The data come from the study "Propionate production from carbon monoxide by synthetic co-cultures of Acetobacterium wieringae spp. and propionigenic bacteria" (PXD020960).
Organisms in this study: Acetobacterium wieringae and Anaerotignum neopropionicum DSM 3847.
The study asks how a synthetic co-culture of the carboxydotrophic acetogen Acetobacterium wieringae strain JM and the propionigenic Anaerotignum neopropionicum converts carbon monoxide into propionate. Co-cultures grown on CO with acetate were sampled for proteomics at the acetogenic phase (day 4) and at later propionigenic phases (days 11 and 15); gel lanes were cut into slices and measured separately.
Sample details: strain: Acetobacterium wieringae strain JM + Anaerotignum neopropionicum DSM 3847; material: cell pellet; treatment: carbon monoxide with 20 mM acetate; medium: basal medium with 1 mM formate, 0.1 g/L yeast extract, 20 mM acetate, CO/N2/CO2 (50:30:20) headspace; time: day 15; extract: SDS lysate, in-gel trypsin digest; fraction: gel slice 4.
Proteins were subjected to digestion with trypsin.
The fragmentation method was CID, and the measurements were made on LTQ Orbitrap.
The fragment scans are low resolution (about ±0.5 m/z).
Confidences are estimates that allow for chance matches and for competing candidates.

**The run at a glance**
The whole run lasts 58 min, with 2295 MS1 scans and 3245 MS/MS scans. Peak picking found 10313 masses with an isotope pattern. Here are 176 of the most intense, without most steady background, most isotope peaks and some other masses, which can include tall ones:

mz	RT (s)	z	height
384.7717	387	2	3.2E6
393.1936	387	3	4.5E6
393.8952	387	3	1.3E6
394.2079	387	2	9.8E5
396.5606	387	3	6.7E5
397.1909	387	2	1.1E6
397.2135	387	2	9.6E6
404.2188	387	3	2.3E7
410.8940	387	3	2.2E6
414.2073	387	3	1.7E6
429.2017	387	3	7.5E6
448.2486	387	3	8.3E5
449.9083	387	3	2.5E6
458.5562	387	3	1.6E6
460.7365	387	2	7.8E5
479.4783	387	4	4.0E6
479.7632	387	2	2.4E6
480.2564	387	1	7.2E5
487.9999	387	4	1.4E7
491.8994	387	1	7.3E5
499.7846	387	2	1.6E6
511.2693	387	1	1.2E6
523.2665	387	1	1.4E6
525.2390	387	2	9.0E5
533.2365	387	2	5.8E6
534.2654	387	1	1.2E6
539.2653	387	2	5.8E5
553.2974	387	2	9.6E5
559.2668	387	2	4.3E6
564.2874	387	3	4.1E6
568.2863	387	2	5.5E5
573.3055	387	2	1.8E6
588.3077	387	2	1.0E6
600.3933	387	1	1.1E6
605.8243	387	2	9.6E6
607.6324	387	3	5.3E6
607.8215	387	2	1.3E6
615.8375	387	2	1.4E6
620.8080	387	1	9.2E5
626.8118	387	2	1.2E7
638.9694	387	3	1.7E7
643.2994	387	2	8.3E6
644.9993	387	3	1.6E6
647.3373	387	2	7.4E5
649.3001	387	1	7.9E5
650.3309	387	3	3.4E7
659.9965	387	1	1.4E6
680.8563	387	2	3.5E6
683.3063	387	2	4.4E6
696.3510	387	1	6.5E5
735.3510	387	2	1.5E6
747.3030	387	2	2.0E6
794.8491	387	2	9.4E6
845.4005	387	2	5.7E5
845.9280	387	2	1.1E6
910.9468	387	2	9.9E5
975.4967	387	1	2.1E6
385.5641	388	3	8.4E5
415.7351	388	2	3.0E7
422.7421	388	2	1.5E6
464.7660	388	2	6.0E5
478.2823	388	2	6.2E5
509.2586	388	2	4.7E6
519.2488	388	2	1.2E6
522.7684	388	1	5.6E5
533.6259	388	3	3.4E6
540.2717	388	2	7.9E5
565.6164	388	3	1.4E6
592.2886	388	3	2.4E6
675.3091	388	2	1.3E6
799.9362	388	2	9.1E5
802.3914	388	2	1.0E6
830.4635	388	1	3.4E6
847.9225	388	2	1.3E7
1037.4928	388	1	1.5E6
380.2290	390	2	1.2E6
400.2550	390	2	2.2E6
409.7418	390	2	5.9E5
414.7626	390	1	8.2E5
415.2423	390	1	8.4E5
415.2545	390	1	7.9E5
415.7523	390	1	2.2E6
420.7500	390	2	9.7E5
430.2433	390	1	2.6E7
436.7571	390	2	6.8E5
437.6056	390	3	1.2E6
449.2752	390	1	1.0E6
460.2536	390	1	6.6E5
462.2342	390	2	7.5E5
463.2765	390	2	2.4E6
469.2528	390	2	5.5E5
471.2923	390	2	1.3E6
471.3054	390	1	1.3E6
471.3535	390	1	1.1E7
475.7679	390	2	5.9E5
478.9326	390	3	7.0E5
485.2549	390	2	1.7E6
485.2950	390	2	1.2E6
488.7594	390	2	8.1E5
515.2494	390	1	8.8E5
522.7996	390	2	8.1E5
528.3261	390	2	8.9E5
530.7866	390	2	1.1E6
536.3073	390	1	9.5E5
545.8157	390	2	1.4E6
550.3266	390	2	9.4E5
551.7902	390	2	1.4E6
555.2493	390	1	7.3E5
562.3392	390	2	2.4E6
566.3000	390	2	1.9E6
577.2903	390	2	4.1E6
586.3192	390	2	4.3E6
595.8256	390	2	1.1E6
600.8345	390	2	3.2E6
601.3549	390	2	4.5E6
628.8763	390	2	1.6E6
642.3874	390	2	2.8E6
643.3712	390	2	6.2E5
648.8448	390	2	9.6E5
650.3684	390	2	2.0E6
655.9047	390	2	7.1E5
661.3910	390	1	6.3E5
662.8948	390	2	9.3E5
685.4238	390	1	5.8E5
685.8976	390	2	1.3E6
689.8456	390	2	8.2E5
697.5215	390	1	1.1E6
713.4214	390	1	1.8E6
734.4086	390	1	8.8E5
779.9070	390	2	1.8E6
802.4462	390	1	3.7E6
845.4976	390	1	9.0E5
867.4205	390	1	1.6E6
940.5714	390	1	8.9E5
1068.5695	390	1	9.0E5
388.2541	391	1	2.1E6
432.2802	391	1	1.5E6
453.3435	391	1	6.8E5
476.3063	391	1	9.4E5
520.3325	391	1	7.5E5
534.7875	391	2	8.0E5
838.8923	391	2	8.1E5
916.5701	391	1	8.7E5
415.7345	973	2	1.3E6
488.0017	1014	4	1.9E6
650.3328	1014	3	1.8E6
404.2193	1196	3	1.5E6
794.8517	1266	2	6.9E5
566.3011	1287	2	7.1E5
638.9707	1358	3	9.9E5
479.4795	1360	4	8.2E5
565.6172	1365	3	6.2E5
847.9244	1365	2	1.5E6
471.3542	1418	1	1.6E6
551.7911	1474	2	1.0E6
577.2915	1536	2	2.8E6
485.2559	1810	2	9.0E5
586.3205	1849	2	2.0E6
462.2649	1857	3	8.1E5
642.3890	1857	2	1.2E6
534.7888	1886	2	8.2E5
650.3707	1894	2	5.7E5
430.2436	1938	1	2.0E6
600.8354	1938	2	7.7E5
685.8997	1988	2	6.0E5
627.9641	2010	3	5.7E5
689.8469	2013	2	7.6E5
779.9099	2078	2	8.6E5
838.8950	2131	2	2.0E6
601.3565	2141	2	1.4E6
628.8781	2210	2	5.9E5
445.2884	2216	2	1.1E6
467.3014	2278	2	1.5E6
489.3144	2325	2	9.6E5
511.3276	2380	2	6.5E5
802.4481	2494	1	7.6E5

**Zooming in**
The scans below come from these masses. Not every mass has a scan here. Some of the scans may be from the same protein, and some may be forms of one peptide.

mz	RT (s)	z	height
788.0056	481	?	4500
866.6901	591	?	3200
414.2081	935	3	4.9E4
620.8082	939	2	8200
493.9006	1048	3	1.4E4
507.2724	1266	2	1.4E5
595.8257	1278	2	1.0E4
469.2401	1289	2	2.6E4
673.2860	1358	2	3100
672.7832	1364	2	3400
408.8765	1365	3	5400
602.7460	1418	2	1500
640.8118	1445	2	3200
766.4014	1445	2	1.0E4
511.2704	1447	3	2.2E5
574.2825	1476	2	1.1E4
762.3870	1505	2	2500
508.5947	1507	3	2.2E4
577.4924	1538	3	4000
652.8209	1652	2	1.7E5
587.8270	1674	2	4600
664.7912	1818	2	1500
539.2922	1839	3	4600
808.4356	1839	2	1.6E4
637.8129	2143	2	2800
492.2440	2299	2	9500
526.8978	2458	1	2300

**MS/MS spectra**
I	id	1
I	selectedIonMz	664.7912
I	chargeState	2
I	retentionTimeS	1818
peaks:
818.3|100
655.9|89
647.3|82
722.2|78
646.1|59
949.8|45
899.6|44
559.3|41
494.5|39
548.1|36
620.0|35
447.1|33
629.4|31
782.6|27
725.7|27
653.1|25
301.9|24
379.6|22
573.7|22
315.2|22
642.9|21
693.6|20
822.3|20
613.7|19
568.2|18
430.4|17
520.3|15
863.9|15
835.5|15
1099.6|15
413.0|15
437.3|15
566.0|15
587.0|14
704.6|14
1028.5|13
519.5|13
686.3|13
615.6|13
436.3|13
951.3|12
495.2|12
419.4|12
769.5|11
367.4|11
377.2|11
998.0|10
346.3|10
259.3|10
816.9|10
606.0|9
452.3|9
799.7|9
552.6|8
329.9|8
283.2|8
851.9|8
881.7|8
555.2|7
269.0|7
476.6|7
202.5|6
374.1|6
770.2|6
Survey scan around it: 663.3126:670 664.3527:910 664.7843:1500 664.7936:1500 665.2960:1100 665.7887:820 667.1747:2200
Top hit: DNAEEYLDTMK
Assignment confidence: near certain
Source protein: Galactoside O-acetyltransferase (lacA_1, A0A1F2PKX5, Acetobacterium wieringae)
Fragment matches: 283.2 = b3-H2O, 430.4 = b4, 476.6 = y4-H2O, 494.5 = y4, 559.3 = b5, 655.9 = p-H2O^2, 722.2 = b6, 835.5 = b7, 881.7 = y7-H2O, 899.6 = y7, 1028.5 = y8, 1099.6 = y9

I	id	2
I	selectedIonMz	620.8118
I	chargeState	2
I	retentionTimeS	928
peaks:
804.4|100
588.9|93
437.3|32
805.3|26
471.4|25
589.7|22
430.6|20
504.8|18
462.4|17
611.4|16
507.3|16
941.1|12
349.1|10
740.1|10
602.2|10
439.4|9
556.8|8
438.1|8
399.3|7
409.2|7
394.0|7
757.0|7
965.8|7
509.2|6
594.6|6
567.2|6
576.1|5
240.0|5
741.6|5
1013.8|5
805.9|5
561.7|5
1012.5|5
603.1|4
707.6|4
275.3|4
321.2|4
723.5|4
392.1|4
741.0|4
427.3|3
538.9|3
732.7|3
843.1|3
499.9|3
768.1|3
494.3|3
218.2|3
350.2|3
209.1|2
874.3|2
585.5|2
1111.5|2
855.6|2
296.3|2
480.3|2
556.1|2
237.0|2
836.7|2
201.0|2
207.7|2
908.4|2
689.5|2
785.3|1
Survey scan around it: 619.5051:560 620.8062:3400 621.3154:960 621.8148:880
Top hit: DIAHPINM[Oxidation]GTR
Assignment confidence: near certain
Source protein: Putative septation protein SpoVG (spoVG, A0A1F2PNI1, Acetobacterium wieringae)
Fragment matches: 409.2 = a4, 437.3 = b4, 462.4 = y8-H2O^2 or y4-H2O, 471.4 = y8^2, 480.3 = y4, 689.5 = y6-H2O, 707.6 = y6, 804.4 = y7, 805.3 = y7 iso1, 908.4 = b8, 1012.5 = y9

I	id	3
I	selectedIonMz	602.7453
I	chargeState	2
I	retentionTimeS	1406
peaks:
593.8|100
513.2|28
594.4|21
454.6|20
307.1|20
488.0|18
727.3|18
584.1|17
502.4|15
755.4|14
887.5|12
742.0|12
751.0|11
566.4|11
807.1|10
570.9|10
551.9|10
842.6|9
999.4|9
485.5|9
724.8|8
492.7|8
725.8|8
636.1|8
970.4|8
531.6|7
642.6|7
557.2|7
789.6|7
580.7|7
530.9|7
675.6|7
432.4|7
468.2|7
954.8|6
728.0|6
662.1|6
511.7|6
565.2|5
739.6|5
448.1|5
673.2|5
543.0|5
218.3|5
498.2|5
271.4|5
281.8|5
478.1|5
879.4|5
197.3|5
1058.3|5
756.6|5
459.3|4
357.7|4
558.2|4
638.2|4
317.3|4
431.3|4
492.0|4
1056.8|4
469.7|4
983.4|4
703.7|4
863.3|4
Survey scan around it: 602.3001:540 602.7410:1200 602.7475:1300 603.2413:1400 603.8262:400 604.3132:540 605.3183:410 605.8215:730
Top hit: M[Oxidation]SQDC[Carbamidomethyl]IFC[Carbamidomethyl]K
Assignment confidence: very likely
Source protein: HIT-like protein (ACWI_25090, A0A1F2PER1, Acetobacterium wieringae)
Fragment matches: 307.1 = y2, 478.1 = b4, 593.8 = p-H2O^2, 638.2 = b5, 727.3 = y5, 970.4 = y7, 1058.3 = b8

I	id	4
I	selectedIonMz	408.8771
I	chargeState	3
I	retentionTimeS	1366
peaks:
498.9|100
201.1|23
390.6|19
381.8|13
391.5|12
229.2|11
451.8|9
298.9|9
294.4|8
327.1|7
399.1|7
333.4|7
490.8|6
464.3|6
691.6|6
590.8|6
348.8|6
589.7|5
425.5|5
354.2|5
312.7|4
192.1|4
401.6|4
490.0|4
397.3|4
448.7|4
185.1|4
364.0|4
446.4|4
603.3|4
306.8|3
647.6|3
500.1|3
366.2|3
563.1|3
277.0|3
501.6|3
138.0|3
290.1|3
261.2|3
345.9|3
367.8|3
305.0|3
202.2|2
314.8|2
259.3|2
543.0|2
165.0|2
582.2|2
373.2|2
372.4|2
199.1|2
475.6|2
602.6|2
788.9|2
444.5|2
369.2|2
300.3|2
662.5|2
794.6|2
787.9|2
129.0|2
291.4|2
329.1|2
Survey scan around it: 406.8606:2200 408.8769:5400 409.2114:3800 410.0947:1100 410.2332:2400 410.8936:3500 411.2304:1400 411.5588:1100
Top hit: DIAHPINMGTR
Assignment confidence: very likely
Source protein: Putative septation protein SpoVG (spoVG, A0A1F2PNI1, Acetobacterium wieringae)
Fragment matches: 201.1 = a2, 229.2 = b2, 333.4 = y3, 446.4 = y4-H2O, 464.3 = y4, 498.9 = y9^2, 691.6 = y6

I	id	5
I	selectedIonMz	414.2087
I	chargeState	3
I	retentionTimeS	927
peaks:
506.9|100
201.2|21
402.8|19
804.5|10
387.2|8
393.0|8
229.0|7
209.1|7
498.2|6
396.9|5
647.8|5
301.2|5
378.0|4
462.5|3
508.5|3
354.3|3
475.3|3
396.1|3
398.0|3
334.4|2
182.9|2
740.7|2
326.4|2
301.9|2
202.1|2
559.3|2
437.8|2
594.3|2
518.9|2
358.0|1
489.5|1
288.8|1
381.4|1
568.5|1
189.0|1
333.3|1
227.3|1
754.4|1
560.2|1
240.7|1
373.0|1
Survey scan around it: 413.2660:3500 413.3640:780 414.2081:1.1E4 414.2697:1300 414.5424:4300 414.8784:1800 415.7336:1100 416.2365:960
Top hit: DIAHPINM[Oxidation]GTR
Assignment confidence: near certain
Source protein: Putative septation protein SpoVG (spoVG, A0A1F2PNI1, Acetobacterium wieringae)
Fragment matches: 201.2 = a2, 229.0 = b2, 354.3 = y6^2, 402.8 = y7^2, 506.9 = y9^2, 804.5 = y7

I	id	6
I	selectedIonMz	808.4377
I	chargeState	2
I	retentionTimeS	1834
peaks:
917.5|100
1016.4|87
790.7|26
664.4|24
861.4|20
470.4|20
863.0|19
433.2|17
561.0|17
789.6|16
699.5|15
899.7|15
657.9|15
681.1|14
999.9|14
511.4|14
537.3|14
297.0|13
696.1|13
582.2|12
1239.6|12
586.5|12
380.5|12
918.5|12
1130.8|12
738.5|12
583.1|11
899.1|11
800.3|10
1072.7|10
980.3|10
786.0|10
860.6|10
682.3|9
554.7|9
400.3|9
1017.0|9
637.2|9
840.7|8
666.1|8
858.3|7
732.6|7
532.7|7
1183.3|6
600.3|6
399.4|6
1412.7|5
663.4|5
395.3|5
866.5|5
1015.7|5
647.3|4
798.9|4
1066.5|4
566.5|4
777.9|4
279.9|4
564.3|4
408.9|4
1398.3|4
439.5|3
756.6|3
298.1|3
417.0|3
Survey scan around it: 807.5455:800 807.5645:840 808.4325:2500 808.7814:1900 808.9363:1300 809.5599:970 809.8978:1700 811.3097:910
Top hit: IGDNSIVGAGSLVTQGK
Assignment confidence: near certain
Source protein: Galactoside O-acetyltransferase (lacA_1, A0A1F2PKX5, Acetobacterium wieringae)
Fragment matches: 395.3 = y8^2, 400.3 = b4, 433.2 = y4, 582.2 = b6-H2O, 600.3 = b6, 666.1 = y14^2, 682.3 = b7-NH3, 699.5 = b7, 732.6 = y7, 738.5 = b8-H2O, 756.6 = b8, 789.6 = y8, 860.6 = y9, 866.5 = b10-H2O, 917.5 = y10, 918.5 = y10 iso1, 1016.4 = y11, 1066.5 = b12-H2O, 1412.7 = b15

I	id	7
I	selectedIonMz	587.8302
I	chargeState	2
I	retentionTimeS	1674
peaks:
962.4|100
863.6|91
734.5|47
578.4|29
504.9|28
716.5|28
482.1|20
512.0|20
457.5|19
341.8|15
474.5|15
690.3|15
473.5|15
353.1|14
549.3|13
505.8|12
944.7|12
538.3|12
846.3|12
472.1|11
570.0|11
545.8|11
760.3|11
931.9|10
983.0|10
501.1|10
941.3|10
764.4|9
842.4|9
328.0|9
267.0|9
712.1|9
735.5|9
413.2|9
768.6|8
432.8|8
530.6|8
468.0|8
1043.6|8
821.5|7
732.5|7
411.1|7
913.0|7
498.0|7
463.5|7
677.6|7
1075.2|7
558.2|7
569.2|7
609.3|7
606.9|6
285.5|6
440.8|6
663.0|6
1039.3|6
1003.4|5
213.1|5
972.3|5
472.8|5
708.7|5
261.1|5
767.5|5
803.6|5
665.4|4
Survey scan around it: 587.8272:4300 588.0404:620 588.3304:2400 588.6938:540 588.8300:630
Top hit: VLVEGVNMVSK
Assignment confidence: near certain
Source protein: Large ribosomal subunit protein uL24 (rplX, A0A136WCQ4, Anaerotignum neopropionicum)
Fragment matches: 213.1 = b2, 413.2 = a4, 482.1 = y9^2, 538.3 = y10^2, 578.4 = y5, 677.6 = y6, 716.5 = y7-H2O, 734.5 = y7, 735.5 = y7 iso1, 842.4 = b8, 863.6 = y8, 962.4 = y9

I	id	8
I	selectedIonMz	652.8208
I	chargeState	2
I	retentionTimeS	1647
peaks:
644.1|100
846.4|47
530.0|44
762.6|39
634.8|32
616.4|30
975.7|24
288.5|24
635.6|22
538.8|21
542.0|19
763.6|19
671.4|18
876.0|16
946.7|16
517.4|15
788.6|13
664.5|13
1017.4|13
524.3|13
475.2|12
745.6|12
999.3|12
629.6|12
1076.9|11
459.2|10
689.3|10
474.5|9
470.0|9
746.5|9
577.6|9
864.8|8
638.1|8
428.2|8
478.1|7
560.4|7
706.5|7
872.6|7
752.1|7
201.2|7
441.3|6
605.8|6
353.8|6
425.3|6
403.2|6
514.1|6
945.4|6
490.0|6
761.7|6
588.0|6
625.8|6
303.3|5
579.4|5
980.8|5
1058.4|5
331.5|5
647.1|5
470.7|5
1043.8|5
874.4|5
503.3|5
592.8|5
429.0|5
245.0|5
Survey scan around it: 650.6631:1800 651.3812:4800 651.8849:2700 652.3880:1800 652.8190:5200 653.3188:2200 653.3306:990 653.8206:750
Top hit: DLTETEVNDLR
Assignment confidence: near certain
Source protein: Small ribosomal subunit protein uS13 (rpsM, A0A1F2PM69, Acetobacterium wieringae)
Fragment matches: 201.2 = a2, 288.5 = y2, 441.3 = b4-H2O, 459.2 = b4, 517.4 = y4, 530.0 = y9-H2O^2, 560.4 = b5, 616.4 = y5, 644.1 = p-H2O^2, 671.4 = b6-H2O, 689.3 = b6, 745.6 = y6, 788.6 = b7, 846.4 = y7, 975.7 = y8, 1076.9 = y9

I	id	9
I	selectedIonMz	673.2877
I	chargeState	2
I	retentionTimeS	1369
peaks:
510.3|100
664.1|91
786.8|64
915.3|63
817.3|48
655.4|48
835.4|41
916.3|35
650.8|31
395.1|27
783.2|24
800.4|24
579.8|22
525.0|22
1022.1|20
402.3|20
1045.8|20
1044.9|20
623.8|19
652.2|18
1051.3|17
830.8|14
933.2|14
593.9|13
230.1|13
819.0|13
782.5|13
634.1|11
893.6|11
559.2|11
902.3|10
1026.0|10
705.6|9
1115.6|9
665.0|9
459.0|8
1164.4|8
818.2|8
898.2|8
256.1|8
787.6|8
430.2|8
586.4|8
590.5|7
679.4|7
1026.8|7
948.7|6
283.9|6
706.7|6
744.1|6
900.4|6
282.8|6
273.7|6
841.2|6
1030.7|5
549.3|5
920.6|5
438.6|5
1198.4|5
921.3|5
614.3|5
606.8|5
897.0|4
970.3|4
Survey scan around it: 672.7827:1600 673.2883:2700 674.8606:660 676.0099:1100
Top hit: DNAEEYLDTM[Oxidation]K as its M+1 isotope
Assignment confidence: near certain
Source protein: Galactoside O-acetyltransferase (lacA_1, A0A1F2PKX5, Acetobacterium wieringae)
Fragment matches: 230.1 = b2, 283.9 = b3-NH3, 395.1 = y3, 402.3 = a4, 430.2 = b4, 510.3 = y4, 549.3 = y9-H2O^2, 559.2 = b5, 664.1 = p-H2O^2, 786.8 = y6, 787.6 = y6 iso1, 817.3 = b7-H2O, 818.2 = b7-H2O iso1, 835.4 = b7, 915.3 = y7, 916.3 = y7 iso1, 1051.3 = b9, 1115.6 = y9, 1198.4 = b10

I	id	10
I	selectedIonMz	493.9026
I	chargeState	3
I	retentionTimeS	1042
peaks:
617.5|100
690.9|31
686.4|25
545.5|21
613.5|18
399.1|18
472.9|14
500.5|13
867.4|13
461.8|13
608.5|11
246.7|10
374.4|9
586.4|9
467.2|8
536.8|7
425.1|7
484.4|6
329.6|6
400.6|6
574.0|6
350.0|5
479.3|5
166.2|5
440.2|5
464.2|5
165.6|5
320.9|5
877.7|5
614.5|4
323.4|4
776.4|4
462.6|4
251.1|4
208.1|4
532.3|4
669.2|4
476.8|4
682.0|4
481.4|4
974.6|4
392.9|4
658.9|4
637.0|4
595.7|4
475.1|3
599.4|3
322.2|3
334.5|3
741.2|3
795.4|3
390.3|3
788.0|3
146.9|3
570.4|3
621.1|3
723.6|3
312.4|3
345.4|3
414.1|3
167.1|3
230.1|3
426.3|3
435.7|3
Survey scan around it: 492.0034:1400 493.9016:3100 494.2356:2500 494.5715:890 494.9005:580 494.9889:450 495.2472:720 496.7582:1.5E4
Top hit: VM[Oxidation]SGDPTYITSHR
Assignment confidence: near certain
Source protein: UPF0297 protein ACWI_17520 (ACWI_17520, A0A1F2PIN8, Acetobacterium wieringae)
Fragment matches: 399.1 = y3, 500.5 = y4, 545.5 = y9^2, 574.0 = y10^2, 608.5 = y11-H2O^2, 613.5 = y5, 614.5 = y5 iso1, 617.5 = y11^2, 686.4 = b7-H2O, 690.9 = y12^2, 776.4 = y6, 867.4 = b8, 974.6 = y8

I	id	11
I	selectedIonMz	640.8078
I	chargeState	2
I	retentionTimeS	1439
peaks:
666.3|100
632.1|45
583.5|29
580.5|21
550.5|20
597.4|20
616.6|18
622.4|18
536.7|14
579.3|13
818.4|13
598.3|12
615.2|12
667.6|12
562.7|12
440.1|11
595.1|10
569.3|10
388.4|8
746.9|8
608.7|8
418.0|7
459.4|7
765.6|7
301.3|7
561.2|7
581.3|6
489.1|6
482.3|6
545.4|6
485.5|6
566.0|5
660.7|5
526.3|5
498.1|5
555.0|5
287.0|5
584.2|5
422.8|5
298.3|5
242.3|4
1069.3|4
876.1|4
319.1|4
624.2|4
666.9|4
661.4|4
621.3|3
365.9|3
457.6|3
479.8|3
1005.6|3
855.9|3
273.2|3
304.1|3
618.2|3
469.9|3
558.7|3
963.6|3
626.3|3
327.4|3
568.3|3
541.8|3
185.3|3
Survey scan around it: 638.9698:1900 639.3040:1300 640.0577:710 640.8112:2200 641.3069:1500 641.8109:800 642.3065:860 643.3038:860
Top hit: DGNQTVPHLHY
Assignment confidence: near certain
Source protein: HIT-like protein (ACWI_25090, A0A1F2PER1, Acetobacterium wieringae)
Fragment matches: 287.0 = b3, 319.1 = y2, 550.5 = b10^2, 569.3 = y4, 583.5 = y10^2, 597.4 = b6-H2O, 615.2 = b6, 632.1 = p-H2O^2, 666.3 = y5

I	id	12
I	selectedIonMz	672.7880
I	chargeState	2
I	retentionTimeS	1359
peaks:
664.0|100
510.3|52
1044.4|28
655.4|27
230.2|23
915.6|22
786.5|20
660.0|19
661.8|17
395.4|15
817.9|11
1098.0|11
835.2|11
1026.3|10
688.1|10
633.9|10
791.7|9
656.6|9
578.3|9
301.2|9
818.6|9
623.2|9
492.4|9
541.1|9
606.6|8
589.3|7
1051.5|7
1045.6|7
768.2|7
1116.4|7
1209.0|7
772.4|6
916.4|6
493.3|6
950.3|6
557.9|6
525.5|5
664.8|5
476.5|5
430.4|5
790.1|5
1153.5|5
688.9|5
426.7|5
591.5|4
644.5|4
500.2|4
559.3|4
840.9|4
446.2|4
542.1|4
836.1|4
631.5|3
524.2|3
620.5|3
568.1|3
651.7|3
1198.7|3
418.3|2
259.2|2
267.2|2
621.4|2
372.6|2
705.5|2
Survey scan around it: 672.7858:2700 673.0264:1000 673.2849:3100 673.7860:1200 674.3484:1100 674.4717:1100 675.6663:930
Compared with scan 1, the neutral mass is about 15.99 Da heavier. Shared peaks include scan 1's b4 and b5. Moved by the same mass: scan 1's y4 to 510.3, y7 to 915.6, y8 to 1044.4.
Top hit: DNAEEYLDTM[Oxidation]K
Assignment confidence: near certain
Source protein: Galactoside O-acetyltransferase (lacA_1, A0A1F2PKX5, Acetobacterium wieringae)
Fragment matches: 230.2 = b2, 301.2 = b3, 395.4 = y3, 430.4 = b4, 510.3 = y4, 541.1 = b5-H2O, 542.1 = b5-H2O iso1, 559.3 = b5, 623.2 = y5, 664.0 = p-H2O^2, 705.5 = b6-NH3, 786.5 = y6, 915.6 = y7, 950.3 = b8, 1044.4 = y8, 1045.6 = y8 iso1, 1051.5 = b9, 1198.7 = b10

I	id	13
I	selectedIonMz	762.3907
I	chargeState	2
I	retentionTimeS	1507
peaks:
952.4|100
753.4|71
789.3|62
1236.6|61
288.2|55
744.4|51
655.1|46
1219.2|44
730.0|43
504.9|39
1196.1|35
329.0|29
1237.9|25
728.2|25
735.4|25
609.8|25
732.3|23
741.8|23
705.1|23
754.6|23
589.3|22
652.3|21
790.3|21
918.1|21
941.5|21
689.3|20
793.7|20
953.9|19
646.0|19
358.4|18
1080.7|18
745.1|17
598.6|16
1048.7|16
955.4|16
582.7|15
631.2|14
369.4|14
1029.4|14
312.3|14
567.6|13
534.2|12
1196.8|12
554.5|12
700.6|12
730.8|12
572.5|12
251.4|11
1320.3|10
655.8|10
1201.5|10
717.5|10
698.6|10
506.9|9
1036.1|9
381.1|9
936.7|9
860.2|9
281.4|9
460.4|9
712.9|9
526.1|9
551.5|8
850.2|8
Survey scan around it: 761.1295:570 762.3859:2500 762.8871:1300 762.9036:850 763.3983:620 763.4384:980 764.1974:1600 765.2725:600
Top hit: NTIDKYTVEGDLR
Assignment confidence: near certain
Source protein: Small ribosomal subunit protein uS13 (rpsM, A0A1F2PM69, Acetobacterium wieringae)
Fragment matches: 288.2 = y2, 460.4 = y4, 589.3 = y5, 655.1 = y11^2, 735.4 = b6, 753.4 = p-H2O^2, 789.3 = y7, 790.3 = y7 iso1, 952.4 = y8, 1080.7 = y9, 1236.6 = b11

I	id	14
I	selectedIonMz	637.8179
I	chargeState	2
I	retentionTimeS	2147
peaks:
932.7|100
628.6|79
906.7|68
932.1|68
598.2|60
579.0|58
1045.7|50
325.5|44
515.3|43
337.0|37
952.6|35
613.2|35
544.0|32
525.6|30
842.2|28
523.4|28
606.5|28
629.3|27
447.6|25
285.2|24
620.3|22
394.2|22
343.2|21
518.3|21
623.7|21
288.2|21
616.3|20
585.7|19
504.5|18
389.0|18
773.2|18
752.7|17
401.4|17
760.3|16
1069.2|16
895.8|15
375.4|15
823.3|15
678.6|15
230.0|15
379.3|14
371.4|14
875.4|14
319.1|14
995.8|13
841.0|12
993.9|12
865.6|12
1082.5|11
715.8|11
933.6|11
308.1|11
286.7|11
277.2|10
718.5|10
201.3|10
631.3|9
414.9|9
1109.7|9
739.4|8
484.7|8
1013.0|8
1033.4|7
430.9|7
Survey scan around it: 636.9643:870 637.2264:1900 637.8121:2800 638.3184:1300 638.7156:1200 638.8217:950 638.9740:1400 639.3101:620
Top hit: NDLGDELTELR
Assignment confidence: near certain
Source protein: Uncharacterized protein (LNN31_00910, A0ABY6HGM1, Acetobacterium wieringae)
Fragment matches: 230.0 = b2, 288.2 = y2, 343.2 = b3, 515.3 = b5, 518.3 = y4, 523.4 = y9^2, 628.6 = p-H2O^2, 631.3 = y5, 739.4 = b7-H2O, 760.3 = y6, 875.4 = y7, 932.7 = y8, 933.6 = y8 iso1, 1045.7 = y9, 1082.5 = b10-H2O

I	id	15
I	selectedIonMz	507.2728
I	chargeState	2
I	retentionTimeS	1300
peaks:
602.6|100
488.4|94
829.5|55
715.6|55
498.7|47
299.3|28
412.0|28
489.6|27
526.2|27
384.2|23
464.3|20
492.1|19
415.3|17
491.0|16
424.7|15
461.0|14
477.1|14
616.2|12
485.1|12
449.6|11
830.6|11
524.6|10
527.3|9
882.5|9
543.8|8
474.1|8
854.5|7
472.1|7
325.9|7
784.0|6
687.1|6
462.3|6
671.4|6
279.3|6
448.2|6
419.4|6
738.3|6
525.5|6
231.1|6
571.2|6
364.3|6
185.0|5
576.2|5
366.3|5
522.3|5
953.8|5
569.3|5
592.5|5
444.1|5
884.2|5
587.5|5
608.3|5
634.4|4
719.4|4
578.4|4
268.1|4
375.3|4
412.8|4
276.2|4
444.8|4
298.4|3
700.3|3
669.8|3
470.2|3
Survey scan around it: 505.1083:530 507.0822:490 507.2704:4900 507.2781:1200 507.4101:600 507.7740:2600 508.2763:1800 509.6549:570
Top hit: ALNINPDTR
Assignment confidence: near certain
Source protein: Small ribosomal subunit protein uS13 (rpsM, A0A1F2PM69, Acetobacterium wieringae)
Fragment matches: 276.2 = y2, 299.3 = b3, 415.3 = y7^2, 488.4 = y4, 489.6 = y4 iso1, 498.7 = p-H2O^2, 526.2 = b5, 527.3 = b5 iso1, 602.6 = y5, 715.6 = y6, 829.5 = y7, 830.6 = y7 iso1

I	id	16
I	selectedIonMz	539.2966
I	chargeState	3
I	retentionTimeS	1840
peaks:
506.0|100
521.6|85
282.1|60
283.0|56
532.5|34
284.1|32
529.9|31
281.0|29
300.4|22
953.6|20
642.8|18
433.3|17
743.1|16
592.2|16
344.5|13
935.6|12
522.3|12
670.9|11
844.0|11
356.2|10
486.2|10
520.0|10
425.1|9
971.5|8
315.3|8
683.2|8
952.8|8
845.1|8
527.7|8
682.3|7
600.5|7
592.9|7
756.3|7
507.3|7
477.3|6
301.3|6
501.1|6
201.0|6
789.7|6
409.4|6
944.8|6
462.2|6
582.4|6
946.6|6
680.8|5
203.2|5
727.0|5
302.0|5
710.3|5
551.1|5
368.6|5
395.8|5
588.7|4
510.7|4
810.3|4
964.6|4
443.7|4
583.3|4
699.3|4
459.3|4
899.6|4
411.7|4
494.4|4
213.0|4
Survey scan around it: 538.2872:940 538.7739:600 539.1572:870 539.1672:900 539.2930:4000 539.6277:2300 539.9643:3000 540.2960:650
Same neutral mass as scan 6, at another charge and at about the same time. Recurring here: that scan's b7, y4 and y8.
Top hit: IGDNSIVGAGSLVTQGK
Assignment confidence: very likely
Source protein: Galactoside O-acetyltransferase (lacA_1, A0A1F2PKX5, Acetobacterium wieringae)
Fragment matches: 315.3 = y3-NH3, 433.3 = y4, 486.2 = b11^2, 532.5 = y5, 582.4 = b6-H2O, 592.2 = b13^2, 642.8 = b14^2, 699.3 = b7, 743.1 = y16-H2O^2, 789.7 = y8, 953.6 = b11-H2O, 971.5 = b11

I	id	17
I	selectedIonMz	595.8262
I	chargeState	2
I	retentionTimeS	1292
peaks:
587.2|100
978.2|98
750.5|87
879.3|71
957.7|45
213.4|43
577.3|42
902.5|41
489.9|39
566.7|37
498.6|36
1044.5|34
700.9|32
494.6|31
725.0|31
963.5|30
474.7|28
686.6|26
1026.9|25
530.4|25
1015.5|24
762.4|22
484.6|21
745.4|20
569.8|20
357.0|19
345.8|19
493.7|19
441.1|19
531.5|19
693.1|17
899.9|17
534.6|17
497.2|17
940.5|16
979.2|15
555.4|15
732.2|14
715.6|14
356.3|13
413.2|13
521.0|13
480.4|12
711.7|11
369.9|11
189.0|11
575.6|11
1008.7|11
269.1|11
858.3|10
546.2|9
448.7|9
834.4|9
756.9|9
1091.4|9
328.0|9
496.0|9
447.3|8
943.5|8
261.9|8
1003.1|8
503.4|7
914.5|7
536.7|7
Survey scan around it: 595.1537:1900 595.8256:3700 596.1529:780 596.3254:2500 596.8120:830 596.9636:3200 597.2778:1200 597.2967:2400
Against scan 7, the neutral mass is about 15.99 Da heavier. Recurring here: scan 7's b2. Moved by the same mass, divided by the ion's charge: that scan's y7 to 750.5, y8 to 879.3, y9^2 to 489.9.
Top hit: VLVEGVNM[Oxidation]VSK
Assignment confidence: near certain
Source protein: Large ribosomal subunit protein uL24 (rplX, A0A136WCQ4, Anaerotignum neopropionicum)
Fragment matches: 213.4 = b2, 413.2 = a4, 480.4 = y4 or b5-H2O, 489.9 = y9^2, 587.2 = p-H2O^2, 711.7 = b7, 750.5 = y7, 879.3 = y8, 940.5 = b9-NH3, 957.7 = b9, 1044.5 = b10, 1091.4 = y10

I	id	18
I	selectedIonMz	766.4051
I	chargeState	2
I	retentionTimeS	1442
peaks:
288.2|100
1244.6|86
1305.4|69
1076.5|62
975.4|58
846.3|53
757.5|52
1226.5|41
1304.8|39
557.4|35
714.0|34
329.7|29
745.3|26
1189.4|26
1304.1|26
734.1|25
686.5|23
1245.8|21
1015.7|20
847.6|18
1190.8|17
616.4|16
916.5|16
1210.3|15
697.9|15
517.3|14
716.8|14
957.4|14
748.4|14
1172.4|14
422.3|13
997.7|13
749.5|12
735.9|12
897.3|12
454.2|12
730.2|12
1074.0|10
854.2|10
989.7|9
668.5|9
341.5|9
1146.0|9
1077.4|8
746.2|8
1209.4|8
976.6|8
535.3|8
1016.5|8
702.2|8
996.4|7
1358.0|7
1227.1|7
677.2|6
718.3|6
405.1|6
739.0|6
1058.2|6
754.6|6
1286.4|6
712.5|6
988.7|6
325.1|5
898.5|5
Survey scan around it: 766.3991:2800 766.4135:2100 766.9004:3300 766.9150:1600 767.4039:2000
Relative to scan 8, this peptide measures about 227.17 Da heavier. Recurring here: that scan's y2, y4, y5, y6, y7, y8 and y9. Moved by the same mass: that scan's b4 to 686.5 (b6 here), b6 to 916.5 (b8 here), b7 to 1015.7 (b9 here).
Top hit: VKDLTETEVNDLR
Assignment confidence: near certain
Source protein: Small ribosomal subunit protein uS13 (rpsM, A0A1F2PM69, Acetobacterium wieringae)
Fragment matches: 288.2 = y2, 325.1 = b3-H2O, 517.3 = y4, 557.4 = b5, 616.4 = y5, 668.5 = b6-H2O, 686.5 = b6, 716.8 = y12^2, 745.3 = y6, 746.2 = y6 iso1, 757.5 = p-H2O^2, 846.3 = y7, 916.5 = b8, 975.4 = y8, 976.6 = y8 iso1, 1015.7 = b9, 1076.5 = y9, 1077.4 = y9 iso1, 1189.4 = y10, 1244.6 = b11, 1245.8 = b11 iso1, 1304.8 = y11

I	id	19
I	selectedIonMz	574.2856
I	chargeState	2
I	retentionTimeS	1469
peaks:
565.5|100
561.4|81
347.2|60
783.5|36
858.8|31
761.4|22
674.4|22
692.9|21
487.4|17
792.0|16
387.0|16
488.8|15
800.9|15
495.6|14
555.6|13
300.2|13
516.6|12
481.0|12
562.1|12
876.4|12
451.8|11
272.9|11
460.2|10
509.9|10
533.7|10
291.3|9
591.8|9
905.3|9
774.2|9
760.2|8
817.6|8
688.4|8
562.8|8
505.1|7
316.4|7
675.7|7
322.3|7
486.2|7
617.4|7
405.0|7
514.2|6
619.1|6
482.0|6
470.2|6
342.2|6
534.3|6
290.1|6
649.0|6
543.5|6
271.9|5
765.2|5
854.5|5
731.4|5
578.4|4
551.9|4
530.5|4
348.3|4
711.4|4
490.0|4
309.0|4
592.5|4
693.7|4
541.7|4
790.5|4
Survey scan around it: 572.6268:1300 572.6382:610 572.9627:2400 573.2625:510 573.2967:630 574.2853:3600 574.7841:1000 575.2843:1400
Top hit: GDVDSITIGDR
Assignment confidence: very likely
Source protein: Galactoside O-acetyltransferase (lacA_1, A0A1F2PKX5, Acetobacterium wieringae)
Fragment matches: 290.1 = y2, 347.2 = y3, 387.0 = b4, 460.2 = y4, 561.4 = y5, 565.5 = p-H2O^2, 674.4 = y6, 688.4 = b7, 761.4 = y7, 783.5 = b8-H2O, 876.4 = y8

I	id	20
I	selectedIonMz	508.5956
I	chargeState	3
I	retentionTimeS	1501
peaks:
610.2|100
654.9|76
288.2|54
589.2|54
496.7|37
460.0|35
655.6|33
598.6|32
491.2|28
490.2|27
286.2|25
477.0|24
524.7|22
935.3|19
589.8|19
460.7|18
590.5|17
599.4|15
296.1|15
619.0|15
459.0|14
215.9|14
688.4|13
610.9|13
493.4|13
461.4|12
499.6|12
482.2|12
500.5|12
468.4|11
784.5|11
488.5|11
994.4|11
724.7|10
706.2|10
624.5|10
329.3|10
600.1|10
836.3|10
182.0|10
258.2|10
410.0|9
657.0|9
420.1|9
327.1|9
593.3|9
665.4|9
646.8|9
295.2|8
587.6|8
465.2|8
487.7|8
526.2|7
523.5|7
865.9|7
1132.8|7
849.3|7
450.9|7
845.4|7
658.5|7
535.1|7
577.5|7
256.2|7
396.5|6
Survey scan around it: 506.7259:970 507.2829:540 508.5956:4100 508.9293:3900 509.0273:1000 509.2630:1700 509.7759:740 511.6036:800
The same neutral mass as scan 13, in a different charge state and at about the same time. Recurring here: scan 13's y2, y4, y5 and y11^2.
Top hit: NTIDKYTVEGDLR
Assignment confidence: near certain
Source protein: Small ribosomal subunit protein uS13 (rpsM, A0A1F2PM69, Acetobacterium wieringae)
Fragment matches: 215.9 = b2, 288.2 = y2, 295.2 = y5^2, 460.0 = y4, 468.4 = b8^2, 477.0 = y8^2, 589.2 = y5, 598.6 = y10^2, 610.2 = b11-H2O^2 or b11-NH3^2, 619.0 = b11^2, 654.9 = y11^2, 688.4 = y6, 836.3 = b7, 935.3 = b8 or y8-NH3

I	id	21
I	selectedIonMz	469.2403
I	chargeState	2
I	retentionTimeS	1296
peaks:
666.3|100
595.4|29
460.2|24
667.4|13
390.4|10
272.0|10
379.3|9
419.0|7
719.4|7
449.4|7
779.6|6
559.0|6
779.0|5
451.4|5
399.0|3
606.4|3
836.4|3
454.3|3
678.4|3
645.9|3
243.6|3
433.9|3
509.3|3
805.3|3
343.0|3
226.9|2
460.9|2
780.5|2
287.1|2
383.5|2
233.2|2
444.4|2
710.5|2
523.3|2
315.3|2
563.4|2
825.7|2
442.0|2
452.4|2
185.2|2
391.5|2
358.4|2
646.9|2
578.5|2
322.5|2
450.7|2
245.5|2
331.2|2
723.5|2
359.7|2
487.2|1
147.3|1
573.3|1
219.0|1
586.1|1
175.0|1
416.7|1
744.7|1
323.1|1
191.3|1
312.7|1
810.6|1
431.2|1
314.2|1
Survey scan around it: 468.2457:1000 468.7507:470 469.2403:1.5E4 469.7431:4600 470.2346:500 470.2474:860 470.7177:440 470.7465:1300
Top hit: TGIAESGFR
Assignment confidence: near certain
Source protein: HIT-like protein (ACWI_25090, A0A1F2PER1, Acetobacterium wieringae)
Fragment matches: 272.0 = b3, 343.0 = b4, 379.3 = y3, 390.4 = y7^2, 454.3 = b5-H2O, 460.2 = p-H2O^2, 595.4 = y5, 666.3 = y6, 667.4 = y6 iso1, 836.4 = y8

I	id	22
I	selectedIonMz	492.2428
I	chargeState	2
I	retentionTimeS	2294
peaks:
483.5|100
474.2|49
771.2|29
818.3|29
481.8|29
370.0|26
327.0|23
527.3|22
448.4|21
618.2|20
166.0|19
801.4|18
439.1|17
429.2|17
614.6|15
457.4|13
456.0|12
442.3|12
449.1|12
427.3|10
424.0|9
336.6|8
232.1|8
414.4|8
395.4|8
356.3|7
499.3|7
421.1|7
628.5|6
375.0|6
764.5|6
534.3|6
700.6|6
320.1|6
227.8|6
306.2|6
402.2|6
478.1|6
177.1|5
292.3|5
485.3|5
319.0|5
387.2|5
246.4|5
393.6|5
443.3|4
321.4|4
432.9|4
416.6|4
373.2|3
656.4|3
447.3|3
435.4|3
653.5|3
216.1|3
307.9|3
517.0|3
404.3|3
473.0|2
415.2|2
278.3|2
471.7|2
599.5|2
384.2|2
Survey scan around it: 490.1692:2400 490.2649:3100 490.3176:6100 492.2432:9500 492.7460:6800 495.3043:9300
Top hit: VIEGQSGFF
Assignment confidence: very likely
Source protein: Putative septation protein SpoVG (spoVG, A0A1F2PNI1, Acetobacterium wieringae)
Fragment matches: 166.0 = y1, 370.0 = y3, 439.1 = y4-H2O, 483.5 = p-H2O^2, 527.3 = b5, 771.2 = y7, 801.4 = b8-NH3, 818.3 = b8

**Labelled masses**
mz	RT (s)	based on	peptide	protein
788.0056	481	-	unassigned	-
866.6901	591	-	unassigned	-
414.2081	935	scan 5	DIAHPINM[Oxidation]GTR	spoVG
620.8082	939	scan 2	DIAHPINM[Oxidation]GTR	spoVG
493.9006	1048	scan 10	VM[Oxidation]SGDPTYITSHR	UPF0297 protein ACWI_17520 (A0A1F2PIN8)
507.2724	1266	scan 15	ALNINPDTR	rpsM
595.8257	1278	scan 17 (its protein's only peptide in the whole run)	VLVEGVNM[Oxidation]VSK	rplX (rests on one peptide)
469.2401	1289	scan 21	TGIAESGFR	HIT-like protein (A0A1F2PER1)
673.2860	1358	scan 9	DNAEEYLDTM[Oxidation]K as its M+1 isotope	Galactoside O-acetyltransferase (A0A1F2PKX5)
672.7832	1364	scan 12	DNAEEYLDTM[Oxidation]K	Galactoside O-acetyltransferase (A0A1F2PKX5)
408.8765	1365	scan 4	DIAHPINMGTR	spoVG
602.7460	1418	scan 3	M[Oxidation]SQDC[Carbamidomethyl]IFC[Carbamidomethyl]K	HIT-like protein (A0A1F2PER1)
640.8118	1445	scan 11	DGNQTVPHLHY	HIT-like protein (A0A1F2PER1)
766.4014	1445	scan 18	VKDLTETEVNDLR	rpsM
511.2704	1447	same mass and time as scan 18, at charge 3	VKDLTETEVNDLR	rpsM
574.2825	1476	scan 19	GDVDSITIGDR	Galactoside O-acetyltransferase (A0A1F2PKX5)
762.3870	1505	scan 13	NTIDKYTVEGDLR	rpsM
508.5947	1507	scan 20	NTIDKYTVEGDLR	rpsM
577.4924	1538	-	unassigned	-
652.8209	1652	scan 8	DLTETEVNDLR	rpsM
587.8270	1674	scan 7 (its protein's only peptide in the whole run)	VLVEGVNMVSK	rplX (rests on one peptide)
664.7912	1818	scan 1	DNAEEYLDTMK	Galactoside O-acetyltransferase (A0A1F2PKX5)
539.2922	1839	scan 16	IGDNSIVGAGSLVTQGK	Galactoside O-acetyltransferase (A0A1F2PKX5)
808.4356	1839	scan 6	IGDNSIVGAGSLVTQGK	Galactoside O-acetyltransferase (A0A1F2PKX5)
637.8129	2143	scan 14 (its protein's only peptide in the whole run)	NDLGDELTELR	Uncharacterized protein (A0ABY6HGM1) (rests on one peptide)
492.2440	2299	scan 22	VIEGQSGFF	spoVG
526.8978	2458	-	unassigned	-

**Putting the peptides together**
- Scans 1, 6, 9, 12, 16 and 19: 3 peptides of Galactoside O-acetyltransferase (lacA_1, A0A1F2PKX5, Acetobacterium wieringae). These scans cover residues 35-45, 99-115 and 144-154 of its 157 residues.
- Scans 2, 4, 5 and 22: 2 peptides of Putative septation protein SpoVG (spoVG, A0A1F2PNI1, Acetobacterium wieringae). These scans cover residues 36-44 and 59-69 of its 107 residues.
- Scans 3, 11 and 21: 3 peptides of HIT-like protein (ACWI_25090, A0A1F2PER1, Acetobacterium wieringae). These scans cover residues 1-9, 75-83 and 91-101 of its 114 residues.
- Scans 8, 13, 15, 18 and 20: 4 peptides of Small ribosomal subunit protein uS13 (rpsM, A0A1F2PM69, Acetobacterium wieringae). These scans cover residues 36-70 of its 120 residues.